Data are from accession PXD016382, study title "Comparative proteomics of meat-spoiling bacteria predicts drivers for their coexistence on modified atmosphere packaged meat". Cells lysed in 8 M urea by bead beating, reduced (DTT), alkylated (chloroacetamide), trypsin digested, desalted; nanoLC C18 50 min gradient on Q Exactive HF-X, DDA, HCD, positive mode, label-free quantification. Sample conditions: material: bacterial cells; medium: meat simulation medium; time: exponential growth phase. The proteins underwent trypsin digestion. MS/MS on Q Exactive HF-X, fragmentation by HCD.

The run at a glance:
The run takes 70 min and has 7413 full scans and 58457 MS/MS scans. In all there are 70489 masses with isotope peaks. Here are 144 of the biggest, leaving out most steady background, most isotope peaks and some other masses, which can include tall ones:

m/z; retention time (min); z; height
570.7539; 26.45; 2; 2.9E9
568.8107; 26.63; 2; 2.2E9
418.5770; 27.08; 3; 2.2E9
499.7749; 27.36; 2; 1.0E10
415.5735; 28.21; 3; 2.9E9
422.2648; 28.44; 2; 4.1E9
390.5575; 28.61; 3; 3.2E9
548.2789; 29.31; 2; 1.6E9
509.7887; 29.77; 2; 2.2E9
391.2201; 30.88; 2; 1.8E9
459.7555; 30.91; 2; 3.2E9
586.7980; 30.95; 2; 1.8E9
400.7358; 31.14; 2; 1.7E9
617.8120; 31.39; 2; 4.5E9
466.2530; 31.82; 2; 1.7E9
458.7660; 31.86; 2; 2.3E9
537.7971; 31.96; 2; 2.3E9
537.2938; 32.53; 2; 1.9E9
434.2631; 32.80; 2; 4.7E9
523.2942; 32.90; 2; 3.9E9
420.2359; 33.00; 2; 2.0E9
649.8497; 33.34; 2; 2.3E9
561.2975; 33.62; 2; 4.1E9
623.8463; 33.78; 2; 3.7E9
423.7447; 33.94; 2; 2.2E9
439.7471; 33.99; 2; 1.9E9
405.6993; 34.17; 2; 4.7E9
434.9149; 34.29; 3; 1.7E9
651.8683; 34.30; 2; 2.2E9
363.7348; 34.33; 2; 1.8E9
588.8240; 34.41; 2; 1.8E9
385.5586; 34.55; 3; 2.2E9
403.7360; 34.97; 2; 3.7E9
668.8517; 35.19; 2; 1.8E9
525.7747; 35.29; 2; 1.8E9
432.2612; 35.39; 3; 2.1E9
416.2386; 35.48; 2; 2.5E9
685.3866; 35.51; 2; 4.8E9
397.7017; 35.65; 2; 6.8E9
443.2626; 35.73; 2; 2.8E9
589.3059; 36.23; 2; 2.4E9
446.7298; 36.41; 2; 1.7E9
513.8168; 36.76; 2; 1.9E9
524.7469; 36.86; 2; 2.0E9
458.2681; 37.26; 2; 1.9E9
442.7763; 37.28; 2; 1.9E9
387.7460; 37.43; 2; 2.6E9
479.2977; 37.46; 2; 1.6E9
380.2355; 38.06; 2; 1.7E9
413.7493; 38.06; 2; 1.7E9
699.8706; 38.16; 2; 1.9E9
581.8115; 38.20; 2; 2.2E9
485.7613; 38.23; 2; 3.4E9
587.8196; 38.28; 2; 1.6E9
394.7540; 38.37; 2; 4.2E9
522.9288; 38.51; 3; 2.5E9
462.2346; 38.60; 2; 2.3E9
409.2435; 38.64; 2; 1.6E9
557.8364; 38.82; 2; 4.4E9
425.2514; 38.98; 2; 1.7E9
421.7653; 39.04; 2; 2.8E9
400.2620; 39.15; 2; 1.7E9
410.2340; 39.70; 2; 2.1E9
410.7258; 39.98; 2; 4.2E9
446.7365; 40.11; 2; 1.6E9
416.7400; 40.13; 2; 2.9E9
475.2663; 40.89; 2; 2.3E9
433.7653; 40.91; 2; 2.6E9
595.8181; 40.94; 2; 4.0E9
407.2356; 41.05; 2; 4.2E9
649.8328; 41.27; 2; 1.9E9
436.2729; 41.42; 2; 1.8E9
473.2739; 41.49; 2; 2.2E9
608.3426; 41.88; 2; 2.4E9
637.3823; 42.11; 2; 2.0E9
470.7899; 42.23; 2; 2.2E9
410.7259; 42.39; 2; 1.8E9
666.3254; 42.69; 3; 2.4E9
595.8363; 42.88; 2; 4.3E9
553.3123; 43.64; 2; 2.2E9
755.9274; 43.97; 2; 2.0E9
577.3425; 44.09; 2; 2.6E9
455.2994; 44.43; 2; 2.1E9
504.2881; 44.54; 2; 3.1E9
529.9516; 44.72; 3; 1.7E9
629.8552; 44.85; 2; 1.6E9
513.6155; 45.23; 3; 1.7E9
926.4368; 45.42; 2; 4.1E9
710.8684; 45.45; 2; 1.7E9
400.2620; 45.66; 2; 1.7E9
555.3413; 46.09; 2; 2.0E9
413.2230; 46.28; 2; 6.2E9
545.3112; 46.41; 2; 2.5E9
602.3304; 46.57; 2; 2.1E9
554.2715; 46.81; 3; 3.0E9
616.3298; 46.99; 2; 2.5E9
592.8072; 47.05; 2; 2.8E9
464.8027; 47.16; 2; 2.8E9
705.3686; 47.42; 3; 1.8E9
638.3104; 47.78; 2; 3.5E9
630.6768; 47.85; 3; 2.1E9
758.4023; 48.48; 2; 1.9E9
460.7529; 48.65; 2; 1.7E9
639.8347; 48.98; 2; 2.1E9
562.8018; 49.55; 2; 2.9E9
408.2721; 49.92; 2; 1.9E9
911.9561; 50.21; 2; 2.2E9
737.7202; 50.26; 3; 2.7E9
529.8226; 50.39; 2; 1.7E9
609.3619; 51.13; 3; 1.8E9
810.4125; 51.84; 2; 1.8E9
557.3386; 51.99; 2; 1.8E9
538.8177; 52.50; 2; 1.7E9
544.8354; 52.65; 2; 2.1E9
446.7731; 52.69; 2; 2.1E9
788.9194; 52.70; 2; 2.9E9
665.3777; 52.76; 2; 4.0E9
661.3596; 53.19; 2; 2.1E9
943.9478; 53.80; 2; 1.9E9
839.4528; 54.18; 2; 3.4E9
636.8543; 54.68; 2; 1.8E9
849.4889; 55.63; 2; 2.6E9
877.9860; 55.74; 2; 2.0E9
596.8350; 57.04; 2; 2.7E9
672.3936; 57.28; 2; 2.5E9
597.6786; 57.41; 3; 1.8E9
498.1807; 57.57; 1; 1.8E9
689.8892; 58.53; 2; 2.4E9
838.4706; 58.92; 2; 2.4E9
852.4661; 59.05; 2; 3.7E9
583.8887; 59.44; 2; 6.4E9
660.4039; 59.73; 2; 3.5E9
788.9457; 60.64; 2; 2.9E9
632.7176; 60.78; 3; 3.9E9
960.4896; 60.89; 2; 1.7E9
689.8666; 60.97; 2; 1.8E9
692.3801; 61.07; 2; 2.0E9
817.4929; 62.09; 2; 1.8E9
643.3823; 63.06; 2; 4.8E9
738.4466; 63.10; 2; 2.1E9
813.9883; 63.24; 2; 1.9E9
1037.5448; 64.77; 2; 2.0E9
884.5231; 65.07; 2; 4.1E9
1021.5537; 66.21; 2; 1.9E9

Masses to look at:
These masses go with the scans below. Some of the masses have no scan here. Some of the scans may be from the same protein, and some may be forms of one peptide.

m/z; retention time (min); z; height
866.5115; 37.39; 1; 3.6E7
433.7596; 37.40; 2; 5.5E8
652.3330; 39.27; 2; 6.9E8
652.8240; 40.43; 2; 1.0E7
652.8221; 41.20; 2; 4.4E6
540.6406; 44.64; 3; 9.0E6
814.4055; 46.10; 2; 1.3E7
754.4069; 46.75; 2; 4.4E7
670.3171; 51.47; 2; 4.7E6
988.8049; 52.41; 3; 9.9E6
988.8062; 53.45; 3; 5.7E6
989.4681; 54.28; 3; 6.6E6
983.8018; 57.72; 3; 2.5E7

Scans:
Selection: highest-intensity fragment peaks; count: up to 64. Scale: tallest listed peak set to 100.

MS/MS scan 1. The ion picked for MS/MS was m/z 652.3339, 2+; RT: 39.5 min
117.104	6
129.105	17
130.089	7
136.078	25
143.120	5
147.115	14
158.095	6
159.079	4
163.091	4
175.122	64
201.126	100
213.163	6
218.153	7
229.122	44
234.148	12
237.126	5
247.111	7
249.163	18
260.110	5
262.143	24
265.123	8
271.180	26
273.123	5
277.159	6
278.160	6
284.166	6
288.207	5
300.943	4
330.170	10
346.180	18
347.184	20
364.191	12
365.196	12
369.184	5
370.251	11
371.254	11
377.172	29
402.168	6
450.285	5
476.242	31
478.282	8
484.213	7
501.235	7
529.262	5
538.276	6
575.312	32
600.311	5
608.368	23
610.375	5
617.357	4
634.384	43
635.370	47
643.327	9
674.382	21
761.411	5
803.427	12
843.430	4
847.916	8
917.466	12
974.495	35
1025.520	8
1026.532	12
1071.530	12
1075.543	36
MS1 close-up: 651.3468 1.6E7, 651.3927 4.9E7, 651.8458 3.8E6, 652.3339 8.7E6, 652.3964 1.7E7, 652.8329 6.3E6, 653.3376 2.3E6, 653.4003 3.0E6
Peak assignments:
129.105	y1-H2O
130.089	y1-NH3
147.115	y1
159.079	int. TG
201.126	a2
229.122	b2
262.143	y2
273.123	int. TGN
330.170	b3
369.184	b4-H2O
377.172	y3
402.168	int. TGNE
476.242	y4
484.213	b5-NH3
501.235	b5
538.276	y10++
575.312	y5
643.327	parent-H2O++
674.382	y6
803.427	y7
917.466	y8
974.495	y9
1075.543	y10
ID: DLTGNEVVVDDK
Certainty: 0.99
Source protein: Putative hemin transport system permease protein HrtB (BTBSAS_10223, A0A1D2KZ04)

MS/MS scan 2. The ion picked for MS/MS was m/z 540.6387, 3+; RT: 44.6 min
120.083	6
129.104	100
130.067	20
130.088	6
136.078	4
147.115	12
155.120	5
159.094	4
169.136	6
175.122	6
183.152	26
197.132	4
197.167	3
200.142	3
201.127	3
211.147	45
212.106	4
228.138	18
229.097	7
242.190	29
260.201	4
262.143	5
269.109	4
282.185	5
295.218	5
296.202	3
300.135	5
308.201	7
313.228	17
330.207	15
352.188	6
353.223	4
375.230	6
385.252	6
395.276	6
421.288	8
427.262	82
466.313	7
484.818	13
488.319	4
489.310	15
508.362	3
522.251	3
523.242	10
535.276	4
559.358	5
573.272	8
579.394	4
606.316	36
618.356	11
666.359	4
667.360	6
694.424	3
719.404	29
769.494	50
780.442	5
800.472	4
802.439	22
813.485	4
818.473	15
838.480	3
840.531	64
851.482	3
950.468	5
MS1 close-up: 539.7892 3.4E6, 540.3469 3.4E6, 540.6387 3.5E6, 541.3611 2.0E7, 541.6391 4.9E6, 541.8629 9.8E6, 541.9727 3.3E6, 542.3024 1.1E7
Peak assignments:
120.083	imm F
129.104	y1-H2O
130.088	y1-NH3
147.115	y1
242.190	y2-H2O
260.201	y2
313.228	y3-H2O
352.188	b6++
489.310	y5
535.276	b4
606.316	b5
618.356	y6
719.404	y7
802.439	b7
818.473	y8
ID: KQFMAPVVTEGTALK
Certainty: 0.99
Source protein: Putative hemin transport system permease protein HrtB (BTBSAS_10223, A0A1D2KZ04)

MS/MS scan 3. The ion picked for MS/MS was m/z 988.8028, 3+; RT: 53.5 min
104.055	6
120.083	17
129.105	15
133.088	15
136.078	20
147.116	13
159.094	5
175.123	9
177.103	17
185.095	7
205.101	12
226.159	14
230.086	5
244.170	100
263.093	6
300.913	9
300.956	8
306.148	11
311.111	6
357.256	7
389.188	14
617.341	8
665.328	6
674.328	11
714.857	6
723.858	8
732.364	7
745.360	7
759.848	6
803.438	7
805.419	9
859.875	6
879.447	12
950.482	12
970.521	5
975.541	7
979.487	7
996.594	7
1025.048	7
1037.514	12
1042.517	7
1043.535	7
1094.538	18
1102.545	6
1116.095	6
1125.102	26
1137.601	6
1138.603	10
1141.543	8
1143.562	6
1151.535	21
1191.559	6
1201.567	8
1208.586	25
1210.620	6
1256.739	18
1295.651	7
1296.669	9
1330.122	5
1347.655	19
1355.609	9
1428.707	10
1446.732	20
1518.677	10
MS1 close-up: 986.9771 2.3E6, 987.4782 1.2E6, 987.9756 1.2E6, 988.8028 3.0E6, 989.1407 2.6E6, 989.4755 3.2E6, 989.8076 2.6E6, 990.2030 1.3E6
Peak assignments:
104.055	imm M
120.083	imm F
129.105	y1-H2O
136.078	imm Y
147.116	y1
177.103	a2
205.101	b2
226.159	y2-H2O
244.170	y2
306.148	b3
311.111	int. YM(ox)
357.256	y3
389.188	b4-H2O
617.341	y5
665.328	b13-H2O++
674.328	b13++
714.857	b14-H2O++
723.858	b14++
732.364	y6
759.848	y13++
879.447	y7
950.482	y8
1037.514	y9
1094.538	y10
1151.535	y20++
1191.559	y11-NH3
1208.586	y11
1330.122	y24++
1347.655	b13
1355.609	y12
1428.707	b14-H2O
1446.732	b14
1518.677	y13
ID: GFTTGQAYSHTPVVYM(ox)NGSAFDEMIPK
Certainty: 0.99
Source protein: Putative hemin transport system permease protein HrtB (BTBSAS_10223, A0A1D2KZ04)

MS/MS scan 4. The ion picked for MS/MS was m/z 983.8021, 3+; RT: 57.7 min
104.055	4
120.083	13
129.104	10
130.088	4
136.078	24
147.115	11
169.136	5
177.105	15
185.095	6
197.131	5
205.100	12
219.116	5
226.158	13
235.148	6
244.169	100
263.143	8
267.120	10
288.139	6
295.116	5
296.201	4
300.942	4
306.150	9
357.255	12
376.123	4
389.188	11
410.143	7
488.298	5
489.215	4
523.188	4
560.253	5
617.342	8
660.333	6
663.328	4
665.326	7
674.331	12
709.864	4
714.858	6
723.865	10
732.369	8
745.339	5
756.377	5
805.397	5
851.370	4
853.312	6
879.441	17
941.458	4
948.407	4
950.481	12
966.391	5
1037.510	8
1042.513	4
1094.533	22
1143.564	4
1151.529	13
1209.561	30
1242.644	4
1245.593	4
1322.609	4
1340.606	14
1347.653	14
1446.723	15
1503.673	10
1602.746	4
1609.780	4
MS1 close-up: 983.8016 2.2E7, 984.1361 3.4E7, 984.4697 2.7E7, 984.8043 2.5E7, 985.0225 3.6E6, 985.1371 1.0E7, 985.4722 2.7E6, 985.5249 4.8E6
Relative to scan 3, the neutral mass is about 15.00 Da lighter. Recurring here: scan 3's y2, y3, y5, y6, y7, y8, y9 and y10. Moved by the same mass: scan 3's y12 to 1340.606, y13 to 1503.673.
Peak assignments:
104.055	imm M
120.083	imm F
129.104	y1-H2O
130.088	y1-NH3
136.078	imm Y
147.115	y1
169.136	int. PV-CO
177.105	a2
197.131	int. PV
205.100	b2
219.116	int. AF
226.158	y2-H2O
235.148	int. VY-CO
244.169	y2
263.143	int. VY
267.120	int. YM-CO
288.139	b3-H2O
295.116	int. YM
296.201	int. PVV
306.150	b3
357.255	y3
376.123	int. DEM
389.188	b4-H2O
410.143	int. YMN(deam)
488.298	y4
489.215	int. YSHT
617.342	y5
665.326	b13-H2O++
674.331	b13++
714.858	b14-H2O++
723.865	b14++
732.369	y6
805.397	b15++
879.441	y7
941.458	y17-H2O++
950.481	y8
1037.510	y9
1094.533	y10
1151.529	b11
1209.561	y11
1340.606	y12
1347.653	b13
1446.723	b14
1503.673	y13
1602.746	y14
1609.780	b15
ID: GFTTGQAYSHTPVVYMN(deam)GSAFDEMIPK
Certainty: 0.99
Source protein: Putative hemin transport system permease protein HrtB (BTBSAS_10223, A0A1D2KZ04)

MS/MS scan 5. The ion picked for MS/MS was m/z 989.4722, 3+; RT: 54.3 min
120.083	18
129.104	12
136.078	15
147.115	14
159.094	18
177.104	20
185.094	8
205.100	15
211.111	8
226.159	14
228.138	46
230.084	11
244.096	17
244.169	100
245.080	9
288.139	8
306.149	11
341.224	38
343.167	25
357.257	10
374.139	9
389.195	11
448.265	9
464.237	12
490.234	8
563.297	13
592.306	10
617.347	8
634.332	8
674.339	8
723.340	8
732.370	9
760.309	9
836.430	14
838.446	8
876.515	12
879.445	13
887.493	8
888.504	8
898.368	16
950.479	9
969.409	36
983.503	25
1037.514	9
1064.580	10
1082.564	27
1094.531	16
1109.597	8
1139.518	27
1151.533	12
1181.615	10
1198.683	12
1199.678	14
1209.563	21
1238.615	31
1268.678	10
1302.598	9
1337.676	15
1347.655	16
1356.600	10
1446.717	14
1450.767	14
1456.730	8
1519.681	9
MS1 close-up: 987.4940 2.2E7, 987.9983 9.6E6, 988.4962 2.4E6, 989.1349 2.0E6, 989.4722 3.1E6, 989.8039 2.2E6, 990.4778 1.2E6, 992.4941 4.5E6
Peak assignments:
120.083	imm F
129.104	y1-H2O
136.078	imm Y
147.115	y1
177.104	a2
205.100	b2
226.159	y2-H2O
244.169	y2
288.139	b3-H2O
306.149	b3
357.257	y3
617.347	y5
732.370	y6
879.445	y7
950.479	y8
1037.514	y9
1094.531	y10
1151.533	b11
1209.563	y11
1347.655	b13
1356.600	y12
1446.717	b14
ID: GFTTGQAYSHTPVVYM(ox)N(deam)GSAFDEMIPK isolated at M+1
Certainty: 0.90
Source protein: Putative hemin transport system permease protein HrtB (BTBSAS_10223, A0A1D2KZ04)

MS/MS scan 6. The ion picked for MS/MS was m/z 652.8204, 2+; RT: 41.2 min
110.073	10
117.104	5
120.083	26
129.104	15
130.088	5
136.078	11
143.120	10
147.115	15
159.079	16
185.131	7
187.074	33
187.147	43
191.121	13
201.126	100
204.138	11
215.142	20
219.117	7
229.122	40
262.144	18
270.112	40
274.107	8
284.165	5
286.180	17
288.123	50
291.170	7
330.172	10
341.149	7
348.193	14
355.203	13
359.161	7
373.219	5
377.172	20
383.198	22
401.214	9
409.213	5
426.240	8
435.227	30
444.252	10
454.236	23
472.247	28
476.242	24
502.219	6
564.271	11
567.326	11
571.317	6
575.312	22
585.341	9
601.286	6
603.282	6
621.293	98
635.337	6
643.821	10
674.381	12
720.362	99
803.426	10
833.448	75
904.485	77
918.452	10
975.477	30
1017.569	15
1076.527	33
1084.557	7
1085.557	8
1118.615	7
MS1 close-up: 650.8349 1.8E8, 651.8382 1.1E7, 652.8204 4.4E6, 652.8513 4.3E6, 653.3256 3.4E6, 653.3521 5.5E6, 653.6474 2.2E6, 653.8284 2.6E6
Relative to scan 1, this peptide measures about 0.97 Da heavier. Recurring here: that scan's b3, y1, y2, y3, y4, y5, y6 and y7. Shifted by that mass: scan 1's b5 to 502.219, y8 to 918.452, y9 to 975.477, y10 to 1076.527.
Peak assignments:
129.104	y1-H2O
130.088	y1-NH3
147.115	y1
201.126	a2
229.122	b2
262.144	y2
274.107	int. TGN(deam)
330.172	b3
359.161	y3-H2O
377.172	y3
476.242	y4
502.219	b5
575.312	y5
643.821	parent-H2O++
674.381	y6
803.426	y7
918.452	y8
975.477	y9
1076.527	y10
ID: DLTGN(deam)EVVVDDK
Certainty: 0.99
Source protein: Putative hemin transport system permease protein HrtB (BTBSAS_10223, A0A1D2KZ04)

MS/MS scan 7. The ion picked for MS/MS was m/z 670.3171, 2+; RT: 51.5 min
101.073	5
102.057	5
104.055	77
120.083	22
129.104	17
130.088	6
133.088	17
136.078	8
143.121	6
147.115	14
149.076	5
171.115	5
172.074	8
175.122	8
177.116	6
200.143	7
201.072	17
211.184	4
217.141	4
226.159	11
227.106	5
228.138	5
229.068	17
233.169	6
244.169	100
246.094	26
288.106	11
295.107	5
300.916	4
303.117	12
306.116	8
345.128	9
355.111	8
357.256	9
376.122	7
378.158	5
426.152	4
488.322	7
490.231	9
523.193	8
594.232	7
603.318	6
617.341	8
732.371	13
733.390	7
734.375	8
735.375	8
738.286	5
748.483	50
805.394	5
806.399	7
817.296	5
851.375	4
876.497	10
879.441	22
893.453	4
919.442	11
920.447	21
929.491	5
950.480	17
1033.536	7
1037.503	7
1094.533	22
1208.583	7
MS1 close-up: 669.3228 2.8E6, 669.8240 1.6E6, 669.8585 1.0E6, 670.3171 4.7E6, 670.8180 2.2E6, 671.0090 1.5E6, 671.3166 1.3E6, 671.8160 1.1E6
Against scan 4, the neutral mass is about 1609.76 Da lighter. The peaks in common include that scan's y2, y3, y5, y6, y7, y8, y9 and y10.
Peak assignments:
102.057	imm E
104.055	imm M
120.083	imm F
129.104	y1-H2O
130.088	y1-NH3
147.115	y1
172.074	int. NG
226.159	y2-H2O
229.068	b2-NH3
244.169	y2
246.094	b2
303.117	b3
357.256	y3
376.122	int. DEM
523.193	int. FDEM
617.341	y5
732.371	y6
879.441	y7
950.480	y8
1037.503	y9
1094.533	y10
1208.583	y11
ID: MNGSAFDEMIPK
Certainty: 0.99
Source protein: Putative hemin transport system permease protein HrtB (BTBSAS_10223, A0A1D2KZ04)

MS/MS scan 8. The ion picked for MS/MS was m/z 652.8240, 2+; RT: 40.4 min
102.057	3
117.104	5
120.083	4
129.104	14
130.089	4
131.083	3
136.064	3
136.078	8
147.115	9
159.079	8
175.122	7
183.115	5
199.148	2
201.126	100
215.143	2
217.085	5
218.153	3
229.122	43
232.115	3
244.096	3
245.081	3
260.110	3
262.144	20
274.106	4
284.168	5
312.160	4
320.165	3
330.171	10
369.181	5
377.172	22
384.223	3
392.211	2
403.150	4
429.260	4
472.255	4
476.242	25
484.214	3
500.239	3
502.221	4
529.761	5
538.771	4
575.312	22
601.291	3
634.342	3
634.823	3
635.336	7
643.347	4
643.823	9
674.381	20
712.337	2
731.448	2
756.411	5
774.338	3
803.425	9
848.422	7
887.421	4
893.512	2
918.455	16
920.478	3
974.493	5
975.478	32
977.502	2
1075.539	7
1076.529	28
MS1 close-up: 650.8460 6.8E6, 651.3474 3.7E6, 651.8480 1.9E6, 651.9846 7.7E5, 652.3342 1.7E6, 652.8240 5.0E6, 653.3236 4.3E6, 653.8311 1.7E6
The same precursor as scan 6. Shared peaks include that scan's y3, y4, y5, y6, y7, y8, y9 and y10.
Peak assignments:
102.057	imm E
129.104	y1-H2O
130.089	y1-NH3
131.083	int. TG-CO
147.115	y1
159.079	int. TG
199.148	int. VV
201.126	a2
215.143	int. LT
217.085	int. N(deam)E-CO
229.122	b2
245.081	int. N(deam)E
262.144	y2
274.106	int. TGN(deam)
312.160	b3-H2O
330.171	b3
369.181	b4-H2O
377.172	y3
403.150	int. TGN(deam)E
476.242	y4
484.214	b5-H2O
502.221	b5
529.761	y10-H2O++
538.771	y10++
575.312	y5
643.823	parent-H2O++
674.381	y6
803.425	y7
918.455	y8
975.478	y9
1076.529	y10
ID: DLTGN(deam)EVVVDDK
Certainty: 0.99
Source protein: Putative hemin transport system permease protein HrtB (BTBSAS_10223, A0A1D2KZ04)

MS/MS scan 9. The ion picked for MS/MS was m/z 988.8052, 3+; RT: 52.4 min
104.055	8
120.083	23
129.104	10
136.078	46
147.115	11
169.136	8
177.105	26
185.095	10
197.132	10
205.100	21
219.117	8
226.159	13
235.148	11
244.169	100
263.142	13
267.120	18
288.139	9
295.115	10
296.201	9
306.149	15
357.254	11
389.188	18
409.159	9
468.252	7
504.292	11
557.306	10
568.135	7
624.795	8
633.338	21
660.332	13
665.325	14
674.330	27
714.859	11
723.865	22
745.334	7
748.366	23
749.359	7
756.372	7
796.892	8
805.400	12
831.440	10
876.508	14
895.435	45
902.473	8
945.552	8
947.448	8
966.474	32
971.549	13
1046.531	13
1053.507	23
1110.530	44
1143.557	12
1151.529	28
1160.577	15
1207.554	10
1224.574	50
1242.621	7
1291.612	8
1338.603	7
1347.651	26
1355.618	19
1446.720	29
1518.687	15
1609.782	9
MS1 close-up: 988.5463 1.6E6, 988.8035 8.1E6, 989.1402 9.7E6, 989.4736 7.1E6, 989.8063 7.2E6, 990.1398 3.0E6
The same precursor as scan 3. A modification may sit on another residue here, which would move the fragments between the two sites. Shared peaks include scan 3's b13++, b14, b14++, y1, y2, y3, y12 and y13.
Peak assignments:
104.055	imm M
120.083	imm F
129.104	y1-H2O
136.078	imm Y
147.115	y1
169.136	int. PV-CO
177.105	a2
197.132	int. PV
205.100	b2
219.117	int. AF
226.159	y2-H2O
235.148	int. VY-CO
244.169	y2
263.142	int. VY
267.120	int. YM-CO
288.139	b3-H2O
295.115	int. YM
296.201	int. PVV
306.149	b3
357.254	y3
389.188	b4-H2O
409.159	int. YMN
504.292	y4
624.795	b12++
633.338	y5
665.325	b13-H2O++
674.330	b13++
714.859	b14-H2O++
723.865	b14++
748.366	y6
796.892	b15-NH3++
805.400	b15++
831.440	y7-CH4SO
895.435	y7
902.473	y8-CH4SO
947.448	b18-H2O++
966.474	y8
1046.531	y10-CH4SO
1053.507	y9
1110.530	y10
1151.529	b11
1160.577	y11-CH4SO
1207.554	y11-NH3
1224.574	y11
1291.612	y12-CH4SO
1347.651	b13
1355.618	y12
1446.720	b14
1518.687	y13
1609.782	b15
ID: GFTTGQAYSHTPVVYMNGSAFDEM(ox)IPK
Certainty: 0.99
Source protein: Putative hemin transport system permease protein HrtB (BTBSAS_10223, A0A1D2KZ04)

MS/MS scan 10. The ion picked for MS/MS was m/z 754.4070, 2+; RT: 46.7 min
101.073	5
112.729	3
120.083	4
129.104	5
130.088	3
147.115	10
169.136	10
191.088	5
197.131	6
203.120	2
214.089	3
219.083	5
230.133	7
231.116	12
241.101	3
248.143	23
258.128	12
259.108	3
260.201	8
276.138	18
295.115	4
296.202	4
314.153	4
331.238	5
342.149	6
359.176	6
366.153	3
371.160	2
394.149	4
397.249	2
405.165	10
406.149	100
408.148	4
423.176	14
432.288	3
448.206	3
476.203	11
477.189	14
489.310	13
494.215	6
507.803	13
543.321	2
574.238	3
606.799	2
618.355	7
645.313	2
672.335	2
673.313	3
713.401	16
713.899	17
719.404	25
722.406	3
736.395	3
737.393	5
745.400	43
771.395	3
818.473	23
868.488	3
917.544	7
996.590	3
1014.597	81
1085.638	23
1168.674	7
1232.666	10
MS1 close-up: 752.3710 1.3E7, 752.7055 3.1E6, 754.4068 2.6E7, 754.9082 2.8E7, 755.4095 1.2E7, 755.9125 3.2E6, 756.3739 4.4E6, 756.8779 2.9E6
Compared with scan 2, the neutral mass is about 112.09 Da lighter. The peaks in common include that scan's y1, y2, y5, y6, y7 and y8. Shifted by that mass: that scan's b4 to 423.176 (b3 here), b5 to 494.215 (b4 here).
Peak assignments:
101.073	a1
120.083	imm F
129.104	y1-H2O
130.088	y1-NH3
147.115	y1
169.136	int. PV-CO
191.088	int. M(ox)A-CO
197.131	int. PV
219.083	int. M(ox)A
248.143	a2
258.128	b2-H2O
260.201	y2
276.138	b2
295.115	int. FM(ox)
296.202	int. PVV
331.238	y3
359.176	b3-CH4SO
366.153	int. FM(ox)A
397.249	int. PVVT
405.165	b3-H2O
406.149	b3-NH3
423.176	b3
432.288	y4
476.203	b4-H2O
477.189	b4-NH3
489.310	y5
494.215	b4
507.803	y10++
543.321	y11++
574.238	b5-NH3
618.355	y6
673.313	b6-NH3
719.404	y7
722.406	parent-CH4SO++
745.400	parent-H2O++
771.395	b7-H2O
818.473	y8
917.544	y9
996.590	y10-H2O
1014.597	y10
1085.638	y11
1168.674	y12-CH4SO
1232.666	y12
ID: QFM(ox)APVVTEGTALK
Certainty: 0.99
Source protein: Putative hemin transport system permease protein HrtB (BTBSAS_10223, A0A1D2KZ04)

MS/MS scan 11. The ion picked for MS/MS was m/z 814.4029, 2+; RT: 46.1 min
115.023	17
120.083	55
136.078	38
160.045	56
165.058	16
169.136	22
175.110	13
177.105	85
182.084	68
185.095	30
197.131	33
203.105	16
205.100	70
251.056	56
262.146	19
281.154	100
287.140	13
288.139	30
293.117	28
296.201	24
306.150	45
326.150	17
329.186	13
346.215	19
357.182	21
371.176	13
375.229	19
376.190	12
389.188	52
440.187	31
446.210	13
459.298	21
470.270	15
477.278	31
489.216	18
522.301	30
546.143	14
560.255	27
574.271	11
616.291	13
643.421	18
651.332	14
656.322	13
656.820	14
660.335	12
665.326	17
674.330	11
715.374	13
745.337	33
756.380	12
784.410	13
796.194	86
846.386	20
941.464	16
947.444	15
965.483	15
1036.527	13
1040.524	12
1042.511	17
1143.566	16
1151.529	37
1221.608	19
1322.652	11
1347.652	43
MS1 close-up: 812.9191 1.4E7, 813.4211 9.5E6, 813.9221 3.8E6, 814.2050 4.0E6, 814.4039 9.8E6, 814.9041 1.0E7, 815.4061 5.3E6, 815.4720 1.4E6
Relative to scan 4, the neutral mass is about 1321.59 Da lighter. The peaks in common include scan 4's b2, b3, b11, b13 and b13++. Shifted by that mass: that scan's y13 to 182.084 (y1 here), y14 to 281.154 (y2 here).
Peak assignments:
120.083	imm F
136.078	imm Y
169.136	int. PV-CO
175.110	int. TT-CO
177.105	a2
182.084	y1
185.095	int. TT-H2O
197.131	int. PV
203.105	int. TT
205.100	b2
281.154	y2
287.140	int. TGQ
288.139	b3-H2O
296.201	int. PVV
306.150	b3
326.150	int. SHT
389.188	b4-H2O
446.210	b5-H2O
477.278	y4
489.216	int. YSHT
574.271	b6-H2O
665.326	b13-H2O++
674.330	b13++
784.410	y7-H2O
965.483	y8
1036.527	y9
1151.529	b11
1221.608	y11
1322.652	y12
1347.652	b13
ID: GFTTGQAYSHTPVVY
Certainty: 0.99
Source protein: Putative hemin transport system permease protein HrtB (BTBSAS_10223, A0A1D2KZ04)

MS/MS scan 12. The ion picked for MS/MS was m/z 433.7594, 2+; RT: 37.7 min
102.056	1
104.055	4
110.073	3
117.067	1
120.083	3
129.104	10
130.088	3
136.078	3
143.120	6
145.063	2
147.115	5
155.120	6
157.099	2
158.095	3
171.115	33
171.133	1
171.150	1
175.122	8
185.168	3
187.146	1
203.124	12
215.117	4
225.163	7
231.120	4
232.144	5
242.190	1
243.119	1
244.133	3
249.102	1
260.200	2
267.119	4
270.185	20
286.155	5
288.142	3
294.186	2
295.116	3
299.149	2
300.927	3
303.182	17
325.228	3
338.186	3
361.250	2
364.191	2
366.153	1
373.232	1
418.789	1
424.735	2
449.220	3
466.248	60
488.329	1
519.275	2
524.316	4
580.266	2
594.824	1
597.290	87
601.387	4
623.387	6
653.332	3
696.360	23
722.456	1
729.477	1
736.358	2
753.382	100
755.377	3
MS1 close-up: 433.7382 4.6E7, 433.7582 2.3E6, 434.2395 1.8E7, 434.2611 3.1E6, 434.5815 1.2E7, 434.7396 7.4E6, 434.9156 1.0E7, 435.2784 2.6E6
Peak assignments:
117.067	a2
129.104	y1-H2O
130.088	y1-NH3
136.078	imm Y
145.063	b2
147.115	y1
242.190	y2-H2O
244.133	b3
260.200	y2
361.250	y3
524.316	y4
623.387	y5
722.456	y6
ID: SGVVYTIK
Certainty: 0.90
Source protein: Putative hemin transport system permease protein HrtB (BTBSAS_10223, A0A1D2KZ04)

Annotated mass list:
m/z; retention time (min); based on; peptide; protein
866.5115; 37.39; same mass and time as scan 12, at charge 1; SGVVYTIK; Putative hemin transport system permease protein HrtB (A0A1D2KZ04)
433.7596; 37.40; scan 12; SGVVYTIK; Putative hemin transport system permease protein HrtB (A0A1D2KZ04)
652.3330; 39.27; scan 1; DLTGNEVVVDDK; Putative hemin transport system permease protein HrtB (A0A1D2KZ04)
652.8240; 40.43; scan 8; DLTGN(deam)EVVVDDK; Putative hemin transport system permease protein HrtB (A0A1D2KZ04)
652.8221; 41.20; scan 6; DLTGN(deam)EVVVDDK; Putative hemin transport system permease protein HrtB (A0A1D2KZ04)
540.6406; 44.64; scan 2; KQFMAPVVTEGTALK; Putative hemin transport system permease protein HrtB (A0A1D2KZ04)
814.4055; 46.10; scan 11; GFTTGQAYSHTPVVY; Putative hemin transport system permease protein HrtB (A0A1D2KZ04)
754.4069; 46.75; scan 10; QFM(ox)APVVTEGTALK; Putative hemin transport system permease protein HrtB (A0A1D2KZ04)
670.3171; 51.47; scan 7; MNGSAFDEMIPK; Putative hemin transport system permease protein HrtB (A0A1D2KZ04)
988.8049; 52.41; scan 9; GFTTGQAYSHTPVVYMNGSAFDEM(ox)IPK; Putative hemin transport system permease protein HrtB (A0A1D2KZ04)
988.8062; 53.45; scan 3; GFTTGQAYSHTPVVYM(ox)NGSAFDEMIPK; Putative hemin transport system permease protein HrtB (A0A1D2KZ04)
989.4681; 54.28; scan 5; GFTTGQAYSHTPVVYM(ox)N(deam)GSAFDEMIPK isolated at M+1; Putative hemin transport system permease protein HrtB (A0A1D2KZ04)
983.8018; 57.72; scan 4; GFTTGQAYSHTPVVYMN(deam)GSAFDEMIPK; Putative hemin transport system permease protein HrtB (A0A1D2KZ04)

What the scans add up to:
- Scans 1, 2, 3, 4, 5, 6, 7, 8, 9, 10, 11 and 12: 7 peptides of Putative hemin transport system permease protein HrtB (BTBSAS_10223, A0A1D2KZ04). These scans cover residues 115-141 and 158-192 of its 363 residues.